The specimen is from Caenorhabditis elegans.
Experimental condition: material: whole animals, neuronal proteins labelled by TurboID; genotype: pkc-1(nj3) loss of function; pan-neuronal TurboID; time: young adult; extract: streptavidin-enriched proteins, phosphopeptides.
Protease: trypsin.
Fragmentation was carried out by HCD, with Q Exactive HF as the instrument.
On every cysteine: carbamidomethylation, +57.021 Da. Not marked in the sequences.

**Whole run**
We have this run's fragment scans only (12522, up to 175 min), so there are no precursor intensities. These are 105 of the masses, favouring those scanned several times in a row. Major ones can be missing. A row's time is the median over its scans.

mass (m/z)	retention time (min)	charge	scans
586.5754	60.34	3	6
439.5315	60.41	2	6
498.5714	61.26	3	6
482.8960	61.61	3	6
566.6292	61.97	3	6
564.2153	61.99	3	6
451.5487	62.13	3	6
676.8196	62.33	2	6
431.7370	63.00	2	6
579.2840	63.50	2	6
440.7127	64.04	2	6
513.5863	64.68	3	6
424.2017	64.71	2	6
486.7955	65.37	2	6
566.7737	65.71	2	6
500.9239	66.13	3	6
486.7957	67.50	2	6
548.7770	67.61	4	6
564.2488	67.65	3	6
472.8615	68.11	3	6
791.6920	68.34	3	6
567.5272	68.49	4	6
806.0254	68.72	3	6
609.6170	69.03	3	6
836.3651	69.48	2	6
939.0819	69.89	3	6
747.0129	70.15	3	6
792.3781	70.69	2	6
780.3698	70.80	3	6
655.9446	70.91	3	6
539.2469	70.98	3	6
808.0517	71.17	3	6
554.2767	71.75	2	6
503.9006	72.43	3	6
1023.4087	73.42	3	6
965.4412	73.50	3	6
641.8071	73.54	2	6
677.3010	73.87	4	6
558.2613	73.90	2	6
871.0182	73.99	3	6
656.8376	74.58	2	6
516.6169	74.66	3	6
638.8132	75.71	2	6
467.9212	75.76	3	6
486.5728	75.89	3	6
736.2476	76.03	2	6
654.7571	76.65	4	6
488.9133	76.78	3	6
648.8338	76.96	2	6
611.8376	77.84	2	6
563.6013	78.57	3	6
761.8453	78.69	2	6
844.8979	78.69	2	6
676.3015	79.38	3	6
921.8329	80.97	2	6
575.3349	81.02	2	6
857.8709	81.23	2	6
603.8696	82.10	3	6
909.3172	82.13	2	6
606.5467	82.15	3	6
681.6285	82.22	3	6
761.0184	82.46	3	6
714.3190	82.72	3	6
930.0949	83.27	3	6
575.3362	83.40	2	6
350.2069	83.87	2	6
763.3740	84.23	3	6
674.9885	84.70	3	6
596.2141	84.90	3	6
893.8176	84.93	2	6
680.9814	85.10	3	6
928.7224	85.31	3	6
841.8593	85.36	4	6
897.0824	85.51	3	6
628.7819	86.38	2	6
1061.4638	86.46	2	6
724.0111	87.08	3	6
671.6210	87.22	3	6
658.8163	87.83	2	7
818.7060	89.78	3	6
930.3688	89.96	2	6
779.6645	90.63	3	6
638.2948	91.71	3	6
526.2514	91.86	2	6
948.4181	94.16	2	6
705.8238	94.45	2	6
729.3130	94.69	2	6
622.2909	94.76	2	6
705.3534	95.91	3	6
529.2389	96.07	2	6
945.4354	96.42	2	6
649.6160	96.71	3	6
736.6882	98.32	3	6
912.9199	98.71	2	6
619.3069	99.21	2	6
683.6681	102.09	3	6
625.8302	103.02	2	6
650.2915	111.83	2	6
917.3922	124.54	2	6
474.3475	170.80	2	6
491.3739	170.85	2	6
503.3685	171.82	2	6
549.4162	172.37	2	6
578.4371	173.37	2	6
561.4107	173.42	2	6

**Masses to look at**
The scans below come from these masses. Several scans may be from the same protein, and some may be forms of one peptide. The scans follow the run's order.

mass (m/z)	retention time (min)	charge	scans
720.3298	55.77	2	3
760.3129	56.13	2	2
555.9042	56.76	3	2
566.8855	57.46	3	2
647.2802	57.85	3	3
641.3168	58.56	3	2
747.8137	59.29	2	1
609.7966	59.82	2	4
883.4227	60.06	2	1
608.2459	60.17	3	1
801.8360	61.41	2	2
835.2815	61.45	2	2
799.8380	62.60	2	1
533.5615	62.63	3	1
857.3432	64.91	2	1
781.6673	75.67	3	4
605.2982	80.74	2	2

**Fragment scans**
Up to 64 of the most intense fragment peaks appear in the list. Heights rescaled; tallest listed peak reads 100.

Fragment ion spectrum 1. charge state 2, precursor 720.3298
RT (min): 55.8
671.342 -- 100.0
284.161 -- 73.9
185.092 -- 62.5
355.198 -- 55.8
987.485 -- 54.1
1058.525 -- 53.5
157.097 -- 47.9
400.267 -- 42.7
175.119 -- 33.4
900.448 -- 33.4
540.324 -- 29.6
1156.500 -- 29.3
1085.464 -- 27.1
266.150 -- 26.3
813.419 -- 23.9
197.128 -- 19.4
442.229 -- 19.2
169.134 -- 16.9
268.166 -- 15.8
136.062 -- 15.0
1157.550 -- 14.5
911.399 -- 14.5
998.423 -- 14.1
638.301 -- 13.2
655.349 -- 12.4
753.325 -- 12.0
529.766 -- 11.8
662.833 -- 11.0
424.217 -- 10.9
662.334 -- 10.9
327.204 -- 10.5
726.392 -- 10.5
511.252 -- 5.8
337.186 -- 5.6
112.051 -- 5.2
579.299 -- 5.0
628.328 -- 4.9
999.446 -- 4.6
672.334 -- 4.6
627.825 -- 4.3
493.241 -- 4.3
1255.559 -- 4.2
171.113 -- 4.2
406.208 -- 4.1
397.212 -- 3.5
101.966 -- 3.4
What each peak is: 175.12: y1 +R, 400.27: y3 +PK, 638.30: y5 +AS(ph), 753.33: y6 +D, 911.40: y8 +SA, 998.42: y9 +S, 1085.46: y10 +S, 1156.50: y11 +A, 1255.56: y12 +V, 185.09: b2 +SP, 284.16: b3 +V, 355.20: b4 +A, 442.23: b5 +S, 540.32: y5-H3PO4, 655.35: y6-H3PO4, 726.39: y7-H3PO4, 813.42: y8-H3PO4, 900.45: y9-H3PO4, 987.49: y10-H3PO4, 1058.53: y11-H3PO4, 529.77: y11-H3PO4++, 579.30: y12-H3PO4++, 627.83: y13-H3PO4++, 266.15: b3-H2O, 337.19: b4-H2O, 424.22: b5-H2O, 511.25: b6-H2O, 157.10: a2, 327.20: a4, 671.34: precursor-H3PO4++, 169.13: internal-PV-CO, 171.11: internal-VA, 197.13: internal-PV, 268.17: internal-PVA, 628.33: y13-H3PO4++ M+1
Shortlist: {"SPVASSSADAS(ph)PKR": 0.99}
Source protein: HMG (hmg-11, G5EEL9)

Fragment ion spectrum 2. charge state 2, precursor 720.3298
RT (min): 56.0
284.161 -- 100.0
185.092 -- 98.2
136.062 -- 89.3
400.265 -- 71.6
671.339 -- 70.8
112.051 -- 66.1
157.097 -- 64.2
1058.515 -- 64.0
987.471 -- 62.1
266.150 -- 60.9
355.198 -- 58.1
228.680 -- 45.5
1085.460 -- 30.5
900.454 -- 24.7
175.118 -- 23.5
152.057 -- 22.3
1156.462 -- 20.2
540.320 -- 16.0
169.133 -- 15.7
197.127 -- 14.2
The same precursor as scan 1 and at about the same time. The peaks in common include that scan's b2, b3, b4, y1, y3 and y10.
What each peak is: 175.12: y1 +R, 400.27: y3 +PK, 1085.46: y10, 185.09: b2 +SP, 284.16: b3 +V, 355.20: b4 +A, 540.32: y5-H3PO4, 900.45: y9-H3PO4, 987.47: y10-H3PO4, 1058.52: y11-H3PO4, 266.15: b3-H2O, 157.10: a2, 671.34: precursor-H3PO4++, 169.13: internal-PV-CO, 197.13: internal-PV
Shortlist: {"SPVASSSADAS(ph)PKR": 0.95}
Source protein: HMG (hmg-11, G5EEL9)

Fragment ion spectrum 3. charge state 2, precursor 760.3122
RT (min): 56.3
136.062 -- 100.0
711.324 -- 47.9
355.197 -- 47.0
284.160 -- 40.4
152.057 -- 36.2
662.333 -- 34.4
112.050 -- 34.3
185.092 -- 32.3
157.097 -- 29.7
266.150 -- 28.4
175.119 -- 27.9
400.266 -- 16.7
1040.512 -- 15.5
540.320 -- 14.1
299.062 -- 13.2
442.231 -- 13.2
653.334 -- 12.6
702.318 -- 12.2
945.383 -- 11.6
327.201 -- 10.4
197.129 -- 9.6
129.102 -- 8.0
What each peak is: 175.12: y1 +R, 400.27: y3 +PK, 185.09: b2 +SP, 284.16: b3 +V, 355.20: b4 +A, 442.23: b5 +S, 540.32: y5-H3PO4, 266.15: b3-H2O, 157.10: a2, 327.20: a4, 711.32: precursor-H3PO4++, 197.13: internal-PV
Shortlist: {"SPVASS(ph)SADAS(ph)PKR": 0.40, "SPVASSS(ph)ADAS(ph)PKR": 0.40, "SPVAS(ph)SSADAS(ph)PKR": 0.10}
Source protein: HMG (hmg-11, G5EEL9)

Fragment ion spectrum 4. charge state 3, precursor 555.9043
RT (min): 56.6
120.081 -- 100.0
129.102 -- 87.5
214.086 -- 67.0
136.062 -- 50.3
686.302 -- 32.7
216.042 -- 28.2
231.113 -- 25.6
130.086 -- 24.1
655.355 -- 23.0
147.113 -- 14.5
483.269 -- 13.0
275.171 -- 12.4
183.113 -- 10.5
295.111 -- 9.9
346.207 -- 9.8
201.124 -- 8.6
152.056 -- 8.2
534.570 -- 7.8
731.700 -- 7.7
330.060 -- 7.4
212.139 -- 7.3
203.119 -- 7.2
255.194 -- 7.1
What each peak is: 147.11: y1 +K, 275.17: y3 +GA, 346.21: y4 +A, 483.27: y5 +H, 655.36: y7 +TA, 686.30: y12++, 295.11: b2 +FM(ox), 129.10: y1-H2O, 130.09: y1-NH3, 201.12: y2-NH3, 231.11: b2-CH4SO, 534.57: precursor-CH4SO+++, 120.08: immonium F, 216.04: immonium Y(ph)
Shortlist: {"FM(ox)KEDTY(ph)TAHAGAK": 0.50, "FM(ox)KEDT(ph)YTAHAGAK": 0.40}
Source protein: Tyrosine-protein kinase abl-1 (abl-1, P03949)

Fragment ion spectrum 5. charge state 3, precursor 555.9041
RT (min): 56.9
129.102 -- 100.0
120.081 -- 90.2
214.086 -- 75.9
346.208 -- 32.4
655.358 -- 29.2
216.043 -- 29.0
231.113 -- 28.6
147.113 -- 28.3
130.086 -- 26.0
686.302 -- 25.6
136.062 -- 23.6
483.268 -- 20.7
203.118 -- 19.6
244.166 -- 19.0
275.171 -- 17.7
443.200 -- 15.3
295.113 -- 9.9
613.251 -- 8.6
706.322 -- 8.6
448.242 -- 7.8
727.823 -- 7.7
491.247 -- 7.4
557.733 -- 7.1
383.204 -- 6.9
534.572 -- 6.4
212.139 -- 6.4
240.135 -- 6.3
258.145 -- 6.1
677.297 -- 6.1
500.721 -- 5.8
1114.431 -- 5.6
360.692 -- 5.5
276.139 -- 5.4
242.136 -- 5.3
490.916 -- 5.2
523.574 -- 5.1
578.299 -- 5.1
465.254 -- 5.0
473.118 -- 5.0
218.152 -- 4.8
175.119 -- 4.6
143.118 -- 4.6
What each peak is: 147.11: y1 +K, 218.15: y2 +A, 275.17: y3 +G, 346.21: y4 +A, 483.27: y5 +H, 242.14: y5++, 655.36: y7 +TA, 557.73: y10++ +DTY(ph), 686.30: y12++ +KE, 295.11: b2 +FM(ox), 129.10: y1-H2O, 130.09: y1-NH3, 258.15: y3-NH3, 613.25: y11-H2O++, 677.30: y12-H2O++, 231.11: b2-CH4SO, 534.57: precursor-CH4SO+++, 276.14: internal-M(ox)K, 120.08: immonium F, 216.04: immonium Y(ph)
Shortlist: {"FM(ox)KEDTY(ph)TAHAGAK": 0.75, "FM(ox)KEDT(ph)YTAHAGAK": 0.25}
Source protein: Tyrosine-protein kinase abl-1 (abl-1, P03949)

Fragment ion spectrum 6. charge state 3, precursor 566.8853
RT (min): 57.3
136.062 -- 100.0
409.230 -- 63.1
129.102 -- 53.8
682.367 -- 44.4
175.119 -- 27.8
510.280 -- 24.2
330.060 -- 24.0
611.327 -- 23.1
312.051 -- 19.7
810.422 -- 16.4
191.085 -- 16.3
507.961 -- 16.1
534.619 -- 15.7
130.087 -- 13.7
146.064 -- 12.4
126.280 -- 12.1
What each peak is: 175.12: y1 +R, 409.23: y3 +PH, 510.28: y4 +T, 611.33: y5 +T, 682.37: y6 +A, 810.42: y7 +Q
Shortlist: {"MS(ph)SGSDDEQATTPHR": 0.35, "MSS(ph)GSDDEQATTPHR": 0.30, "MSSGS(ph)DDEQATTPHR": 0.20}
Source protein: Nuclear hormone receptor family member nhr-1 (nhr-1, Q21878)

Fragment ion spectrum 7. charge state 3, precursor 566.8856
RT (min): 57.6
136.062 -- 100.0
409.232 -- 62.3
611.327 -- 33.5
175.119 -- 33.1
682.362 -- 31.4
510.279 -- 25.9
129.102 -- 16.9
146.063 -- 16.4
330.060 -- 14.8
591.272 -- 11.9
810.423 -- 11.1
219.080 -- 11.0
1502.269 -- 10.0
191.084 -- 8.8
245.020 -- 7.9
What each peak is: 175.12: y1 +R, 409.23: y3 +PH, 510.28: y4 +T, 611.33: y5 +T, 682.36: y6 +A, 810.42: y7 +Q, 219.08: b2 +MS, 191.08: a2
Shortlist: {"MSSGS(ph)DDEQATTPHR": 0.45, "MSS(ph)GSDDEQATTPHR": 0.45, "MS(ph)SGSDDEQATTPHR": 0.05}
Source protein: Nuclear hormone receptor family member nhr-1 (nhr-1, Q21878)

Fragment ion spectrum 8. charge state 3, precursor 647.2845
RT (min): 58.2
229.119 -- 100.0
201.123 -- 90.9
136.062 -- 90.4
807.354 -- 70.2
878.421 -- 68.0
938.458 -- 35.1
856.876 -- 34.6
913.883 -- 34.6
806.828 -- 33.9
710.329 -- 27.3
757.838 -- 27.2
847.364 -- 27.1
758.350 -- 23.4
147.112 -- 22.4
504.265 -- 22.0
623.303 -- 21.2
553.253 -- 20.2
What each peak is: 147.11: y1 +K, 623.30: y6, 710.33: y7 +S, 878.42: y9 +PA, 806.83: y15++, 913.88: y17++ +DV, 229.12: b2 +ID, 757.84: y15-H3PO4++, 847.36: y16-H2O++, 201.12: a2
Shortlist: {"IDVSSQQHS(ph)PASNSSSTK": 0.75, "IDVSS(ph)QQHSPASNSSSTK": 0.10, "IDVS(ph)SQQHSPASNSSSTK": 0.05}
Source protein: Pyridoxal-dependent decarboxylase domain-containing protein 1 (C14H10.3, B1Q254)

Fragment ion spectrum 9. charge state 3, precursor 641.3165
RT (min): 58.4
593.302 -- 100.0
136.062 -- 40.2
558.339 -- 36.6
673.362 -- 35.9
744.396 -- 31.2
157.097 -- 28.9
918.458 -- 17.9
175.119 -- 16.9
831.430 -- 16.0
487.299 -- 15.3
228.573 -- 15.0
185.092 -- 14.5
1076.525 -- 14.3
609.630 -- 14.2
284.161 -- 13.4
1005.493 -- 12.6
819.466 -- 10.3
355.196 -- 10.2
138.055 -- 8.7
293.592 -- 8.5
Compared with scan 1, the neutral mass is about 482.28 Da heavier. Shared peaks include that scan's b2, b3, b4 and y1.
What each peak is: 175.12: y1 +R, 487.30: y4 +SPK, 558.34: y5 +A, 673.36: y6 +D, 744.40: y7 +A, 831.43: y8 +S, 918.46: y9 +S, 1005.49: y10 +S, 1076.53: y11 +A, 185.09: b2 +SP, 284.16: b3 +V, 355.20: b4 +A, 819.47: b9-H3PO4, 157.10: a2
Shortlist: {"SPVAKS(ph)PVASSSADASPKR": 0.99}
Source protein: HMG (hmg-11, G5EEL9)

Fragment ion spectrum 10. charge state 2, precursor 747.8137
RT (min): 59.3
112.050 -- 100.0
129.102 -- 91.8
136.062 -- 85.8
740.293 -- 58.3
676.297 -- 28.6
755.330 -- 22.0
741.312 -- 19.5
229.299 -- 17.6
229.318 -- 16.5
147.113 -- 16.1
What each peak is: 147.11: y1 +K, 740.29: y6, 755.33: b7, 129.10: y1-H2O, 676.30: y6-CH4SO
Shortlist: {"KTSTS(ph)GIPDSM(ox)M(ox)K": 0.20, "KTS(ph)TSGIPDSM(ox)M(ox)K": 0.20, "KTST(ph)SGIPDSM(ox)M(ox)K": 0.10, "KT(ph)STSGIPDSM(ox)M(ox)K": 0.10}
Source protein: Autophagy-related protein 2 (atg-2, Q21480), if the peptide is right

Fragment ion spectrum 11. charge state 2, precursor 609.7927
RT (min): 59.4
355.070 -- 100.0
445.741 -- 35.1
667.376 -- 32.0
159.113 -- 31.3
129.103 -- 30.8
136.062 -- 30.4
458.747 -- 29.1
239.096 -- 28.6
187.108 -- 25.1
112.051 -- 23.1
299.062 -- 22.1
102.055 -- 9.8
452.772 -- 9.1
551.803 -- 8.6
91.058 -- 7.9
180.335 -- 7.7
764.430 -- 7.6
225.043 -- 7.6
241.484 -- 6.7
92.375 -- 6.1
What each peak is: 667.38: y6, 764.43: y7 +P, 187.11: b2 +SV, 129.10: y1-H2O, 159.11: a2
Shortlist: {"SVTS(ph)PPPPTQK": 0.75, "SVT(ph)SPPPPTQK": 0.10}
Source protein: Protein lilliputian (spat-2, A0A1I6CM95)

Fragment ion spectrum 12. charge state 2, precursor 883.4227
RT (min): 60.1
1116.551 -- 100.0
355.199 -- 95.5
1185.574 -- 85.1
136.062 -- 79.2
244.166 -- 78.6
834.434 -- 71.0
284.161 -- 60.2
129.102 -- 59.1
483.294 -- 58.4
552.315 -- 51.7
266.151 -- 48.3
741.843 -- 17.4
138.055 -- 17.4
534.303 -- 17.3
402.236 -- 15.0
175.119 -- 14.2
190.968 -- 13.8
Against scan 9, the neutral mass is about 156.10 Da lighter. The peaks in common include that scan's b3 and b4. Moved by the same mass: that scan's y5 to 402.24 (y4 here).
What each peak is: 244.17: y2 +PK, 402.24: y4 +AS, 1116.55: y12, 741.84: y15++ +AKS(ph), 284.16: b3 +SPV, 355.20: b4 +A, 483.29: b5 +K, 129.10: y1-H2O, 1185.57: y13-H3PO4, 266.15: b3-H2O, 552.32: b6-H3PO4, 834.43: precursor-H3PO4++
Shortlist: {"SPVAKS(ph)PVASSSADASPK": 0.90}
Source protein: HMG (hmg-11, G5EEL9)

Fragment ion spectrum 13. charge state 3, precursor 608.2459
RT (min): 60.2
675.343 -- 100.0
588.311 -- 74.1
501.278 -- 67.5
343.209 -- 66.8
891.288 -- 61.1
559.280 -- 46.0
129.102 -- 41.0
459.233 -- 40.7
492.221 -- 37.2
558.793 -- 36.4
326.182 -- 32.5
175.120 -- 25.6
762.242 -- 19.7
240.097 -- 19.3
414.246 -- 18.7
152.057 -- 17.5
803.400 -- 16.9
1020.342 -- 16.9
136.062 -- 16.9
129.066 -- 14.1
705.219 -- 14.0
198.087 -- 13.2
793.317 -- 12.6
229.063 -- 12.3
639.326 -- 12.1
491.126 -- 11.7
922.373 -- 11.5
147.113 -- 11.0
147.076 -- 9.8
What each peak is: 175.12: y1 +R, 343.21: y3 +PA, 414.25: y4 +A, 501.28: y5 +S, 588.31: y6 +S, 675.34: y7 +S, 803.40: y8 +Q, 491.13: b4, 705.22: b6 +VD, 762.24: b7 +G, 891.29: b8 +E, 1020.34: b9 +E, 326.18: y3-NH3, 492.22: b5-H3PO4, 793.32: b8-H3PO4
Shortlist: {"(ac)-S(ph)GHSVDGEEQSSSAPAR": 0.55, "(ac)-SGHS(ph)VDGEEQSSSAPAR": 0.45}
Source protein: E3 ubiquitin-protein ligase UBR5 (ubr-5, G5EDT9)

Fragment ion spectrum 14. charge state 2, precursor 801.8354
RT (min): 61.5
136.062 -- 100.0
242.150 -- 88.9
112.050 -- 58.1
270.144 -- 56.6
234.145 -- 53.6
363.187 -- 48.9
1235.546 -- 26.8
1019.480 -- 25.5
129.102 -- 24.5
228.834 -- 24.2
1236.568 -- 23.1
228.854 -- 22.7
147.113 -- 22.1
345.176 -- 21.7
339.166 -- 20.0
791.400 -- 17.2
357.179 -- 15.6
What each peak is: 147.11: y1 +K, 234.15: y2 +S, 363.19: y3 +E, 791.40: y7, 1019.48: y9 +NN, 1235.55: y11 +SE, 129.10: y1-H2O, 345.18: y3-H2O, 270.14: b3-H3PO4, 357.18: b4-H3PO4
Shortlist: {"SS(ph)ISENNNNSIESK": 0.70, "S(ph)SISENNNNSIESK": 0.30}
Source protein: DH domain-containing protein (exc-5, X5LV34)

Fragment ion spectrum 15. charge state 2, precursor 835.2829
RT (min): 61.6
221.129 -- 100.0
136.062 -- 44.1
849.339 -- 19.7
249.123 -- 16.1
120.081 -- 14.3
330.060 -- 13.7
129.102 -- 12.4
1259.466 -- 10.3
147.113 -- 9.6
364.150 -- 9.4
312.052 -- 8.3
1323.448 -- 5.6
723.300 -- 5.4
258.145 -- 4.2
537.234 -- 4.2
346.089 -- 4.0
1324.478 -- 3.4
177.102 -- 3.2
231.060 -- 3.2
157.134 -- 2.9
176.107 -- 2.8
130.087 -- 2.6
What each peak is: 147.11: y1 +K, 537.23: y4 +NM(ox)E, 723.30: y6 +GE, 249.12: b2 +TF, 364.15: b3 +D, 129.10: y1-H2O, 130.09: y1-NH3, 258.15: y2-H2O, 849.34: y8-H3PO4, 221.13: a2, 231.06: internal-DD, 346.09: internal-DDD, 120.08: immonium F
Shortlist: {"TFDDDEGS(ph)GENM(ox)EK": 0.90}
Source protein: Patronin (microtubule-binding protein) homolog (ptrn-1, U4PAZ9)

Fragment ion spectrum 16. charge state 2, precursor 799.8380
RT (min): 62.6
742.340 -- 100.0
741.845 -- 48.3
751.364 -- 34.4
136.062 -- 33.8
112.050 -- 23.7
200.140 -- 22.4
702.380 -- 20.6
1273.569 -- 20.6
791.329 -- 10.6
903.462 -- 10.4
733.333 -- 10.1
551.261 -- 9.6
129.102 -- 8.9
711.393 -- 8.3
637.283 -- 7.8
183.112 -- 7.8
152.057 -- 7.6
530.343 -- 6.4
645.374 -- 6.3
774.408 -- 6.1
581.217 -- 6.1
What each peak is: 530.34: y4, 645.37: y5 +D, 774.41: y6 +E, 903.46: y7 +E, 129.10: y1-H2O, 551.26: y9-H3PO4++, 1273.57: y11-H3PO4, 637.28: y11-H3PO4++, 200.14: a2, 791.33: precursor-NH3++
Shortlist: {"QVGDS(ph)EEEDNIRK": 0.99}
Source protein: Secreted phosphoprotein 24 (CELE_ZK909.6, Q7YTT9)

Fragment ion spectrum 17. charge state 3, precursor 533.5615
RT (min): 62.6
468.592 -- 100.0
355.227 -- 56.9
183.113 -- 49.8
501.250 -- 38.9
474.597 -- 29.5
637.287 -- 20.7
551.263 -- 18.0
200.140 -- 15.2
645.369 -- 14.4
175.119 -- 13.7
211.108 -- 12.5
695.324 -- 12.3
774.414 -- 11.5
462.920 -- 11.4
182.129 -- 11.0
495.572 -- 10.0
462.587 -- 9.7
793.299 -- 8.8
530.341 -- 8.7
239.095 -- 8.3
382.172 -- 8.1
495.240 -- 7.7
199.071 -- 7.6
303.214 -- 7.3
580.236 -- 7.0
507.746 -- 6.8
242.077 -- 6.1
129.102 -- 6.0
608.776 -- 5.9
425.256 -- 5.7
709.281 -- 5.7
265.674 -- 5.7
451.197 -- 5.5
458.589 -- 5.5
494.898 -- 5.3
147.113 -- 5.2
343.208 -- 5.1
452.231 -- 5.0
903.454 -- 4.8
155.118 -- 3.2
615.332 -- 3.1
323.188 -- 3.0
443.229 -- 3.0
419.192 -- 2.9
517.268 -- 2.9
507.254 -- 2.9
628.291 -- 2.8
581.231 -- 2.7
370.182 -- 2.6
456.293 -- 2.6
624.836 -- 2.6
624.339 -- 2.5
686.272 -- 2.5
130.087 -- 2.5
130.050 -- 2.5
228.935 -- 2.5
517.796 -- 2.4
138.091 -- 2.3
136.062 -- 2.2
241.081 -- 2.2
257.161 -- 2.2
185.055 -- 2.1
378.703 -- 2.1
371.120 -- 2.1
The same neutral mass as scan 16, at another charge and at about the same time. The peaks in common include that scan's y4, y5, y6 and y7.
What each peak is: 147.11: y1 +K, 303.21: y2 +R, 530.34: y4 +NI, 265.67: y4++, 645.37: y5 +D, 323.19: y5++, 774.41: y6 +E, 903.45: y7 +E, 452.23: y7++, 686.27: y11++, 129.10: y1-H2O, 130.09: y1-NH3, 378.70: y6-H2O++, 443.23: y7-H2O++, 507.75: y8-H2O++, 551.26: y9-H3PO4++, 608.78: y10-H3PO4++, 637.29: y11-H3PO4++, 211.11: b2-NH3, 382.17: b4-H2O, 200.14: a2, 257.16: a3
Shortlist: {"QVGDS(ph)EEEDNIRK": 0.99}
Source protein: Secreted phosphoprotein 24 (CELE_ZK909.6, Q7YTT9)

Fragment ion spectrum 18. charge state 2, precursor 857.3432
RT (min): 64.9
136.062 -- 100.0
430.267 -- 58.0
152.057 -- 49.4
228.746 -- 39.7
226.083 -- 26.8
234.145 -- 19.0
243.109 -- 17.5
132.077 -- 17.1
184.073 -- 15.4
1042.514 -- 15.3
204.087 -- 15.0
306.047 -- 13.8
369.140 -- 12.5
What each peak is: 234.15: y2 +SK, 430.27: y4 +PV, 243.11: b2 +NQ, 1042.51: y10-H3PO4, 226.08: b2-NH3
Shortlist: {"NQDESGS(ph)IDEEPVSK": 0.65, "NQDES(ph)GSIDEEPVSK": 0.10}
Source protein: Tyrosine-protein kinase abl-1 (abl-1, P03949), if the peptide is right

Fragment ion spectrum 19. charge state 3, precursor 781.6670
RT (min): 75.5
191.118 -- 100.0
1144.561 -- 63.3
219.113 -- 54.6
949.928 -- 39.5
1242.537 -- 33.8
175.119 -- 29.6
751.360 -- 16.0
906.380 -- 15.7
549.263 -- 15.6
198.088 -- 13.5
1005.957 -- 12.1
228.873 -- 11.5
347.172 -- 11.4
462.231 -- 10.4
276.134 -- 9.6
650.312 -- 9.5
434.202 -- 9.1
What each peak is: 175.12: y1 +R, 462.23: y4 +TAD, 549.26: y5 +S, 650.31: y6 +T, 751.36: y7 +T, 1242.54: y11, 219.11: b2 +AF, 347.17: b3 +Q, 434.20: b4 +S, 1144.56: y11-H3PO4, 949.93: y18-H3PO4++, 191.12: a2, 276.13: internal-FQ
Shortlist: {"AFQSVNDDSHPNS(ph)LTTSTADR": 0.90}
Source protein: Calcium-transporting ATPase (mca-2, O76833)

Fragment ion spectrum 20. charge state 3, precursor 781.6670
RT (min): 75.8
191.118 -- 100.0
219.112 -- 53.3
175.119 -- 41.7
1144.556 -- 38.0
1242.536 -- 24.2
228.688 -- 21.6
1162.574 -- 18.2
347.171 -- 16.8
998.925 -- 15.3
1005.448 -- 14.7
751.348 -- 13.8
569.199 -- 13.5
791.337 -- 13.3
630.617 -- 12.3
Same precursor as scan 19 and at about the same time. Shared peaks include scan 19's b2, b3, y1 and y11.
What each peak is: 175.12: y1 +R, 1242.54: y11, 791.34: y14++ +DSH, 998.93: y18++, 219.11: b2 +AF, 347.17: b3 +Q, 1144.56: y11-H3PO4, 191.12: a2
Shortlist: {"AFQSVNDDSHPNS(ph)LTTSTADR": 0.65, "AFQSVNDDSHPNSLT(ph)TSTADR": 0.05, "AFQSVNDDSHPNSLTTS(ph)TADR": 0.05}
Source protein: Calcium-transporting ATPase (mca-2, O76833), if the peptide is right

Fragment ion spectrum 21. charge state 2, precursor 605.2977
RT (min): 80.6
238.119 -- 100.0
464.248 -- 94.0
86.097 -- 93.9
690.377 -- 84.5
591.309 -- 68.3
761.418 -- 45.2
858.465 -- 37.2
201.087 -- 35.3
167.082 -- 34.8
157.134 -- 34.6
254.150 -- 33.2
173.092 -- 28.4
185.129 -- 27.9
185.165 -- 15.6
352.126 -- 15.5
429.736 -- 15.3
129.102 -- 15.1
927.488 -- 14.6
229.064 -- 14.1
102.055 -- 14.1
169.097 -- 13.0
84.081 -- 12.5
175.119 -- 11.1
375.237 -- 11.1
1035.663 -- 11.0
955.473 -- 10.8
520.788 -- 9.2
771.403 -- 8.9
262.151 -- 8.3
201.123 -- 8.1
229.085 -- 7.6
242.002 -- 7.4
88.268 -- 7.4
What each peak is: 175.12: y1 +R, 262.15: y2 +S, 375.24: y3 +I, 591.31: y5 +SE, 690.38: y6 +V, 761.42: y7 +A, 858.47: y8 +P, 429.74: y8++, 185.13: b2 +AI, 352.13: b3 +S(ph), 927.49: y9-H3PO4, 464.25: y9-H3PO4++, 520.79: y10-H3PO4++, 254.15: b3-H3PO4, 157.13: a2, 169.10: internal-PA, 201.12: internal-IS, 86.10: immonium L/I, 102.06: immonium E
Shortlist: {"AIS(ph)PAVSEISR": 0.99}
Source protein: ATPase morc-1 (morc-1, Q23243)

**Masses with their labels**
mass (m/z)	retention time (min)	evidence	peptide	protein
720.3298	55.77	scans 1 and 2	SPVASSSADAS(ph)PKR	hmg-11
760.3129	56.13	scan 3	SPVASS(ph)SADAS(ph)PKR (site uncertain)	hmg-11
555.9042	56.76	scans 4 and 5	FM(ox)KEDTY(ph)TAHAGAK (site uncertain)	abl-1
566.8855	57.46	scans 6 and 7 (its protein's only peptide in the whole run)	MSSGS(ph)DDEQATTPHR (site uncertain)	nhr-1 (rests on one peptide)
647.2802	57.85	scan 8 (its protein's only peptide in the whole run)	IDVSSQQHS(ph)PASNSSSTK (site uncertain)	C14H10.3 (rests on one peptide)
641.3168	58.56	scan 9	SPVAKS(ph)PVASSSADASPKR	hmg-11
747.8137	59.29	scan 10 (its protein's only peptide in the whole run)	KTSTS(ph)GIPDSM(ox)M(ox)K (only a guess)	atg-2, if the peptide is right (rests on one peptide)
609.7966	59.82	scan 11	SVTS(ph)PPPPTQK (site uncertain)	spat-2
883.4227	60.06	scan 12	SPVAKS(ph)PVASSSADASPK	hmg-11
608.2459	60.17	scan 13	(ac)-S(ph)GHSVDGEEQSSSAPAR (site uncertain)	ubr-5
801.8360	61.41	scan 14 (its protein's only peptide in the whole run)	SS(ph)ISENNNNSIESK (site uncertain)	exc-5 (rests on one peptide)
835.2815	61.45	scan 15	TFDDDEGS(ph)GENM(ox)EK	ptrn-1
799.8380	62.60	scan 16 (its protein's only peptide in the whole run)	QVGDS(ph)EEEDNIRK	Secreted phosphoprotein 24 (Q7YTT9) (rests on one peptide)
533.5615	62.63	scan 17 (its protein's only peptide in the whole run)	QVGDS(ph)EEEDNIRK	Secreted phosphoprotein 24 (Q7YTT9) (rests on one peptide)
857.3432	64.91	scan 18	NQDESGS(ph)IDEEPVSK (uncertain)	abl-1, if the peptide is right
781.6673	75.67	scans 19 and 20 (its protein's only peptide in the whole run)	AFQSVNDDSHPNS(ph)LTTSTADR	mca-2 (rests on one peptide)
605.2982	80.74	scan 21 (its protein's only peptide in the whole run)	AIS(ph)PAVSEISR	morc-1 (rests on one peptide)

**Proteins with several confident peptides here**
- Scans 1, 2, 3, 9 and 12: 3 peptides of HMG (hmg-11, G5EEL9). These scans cover residues 76-94 of its 137 residues.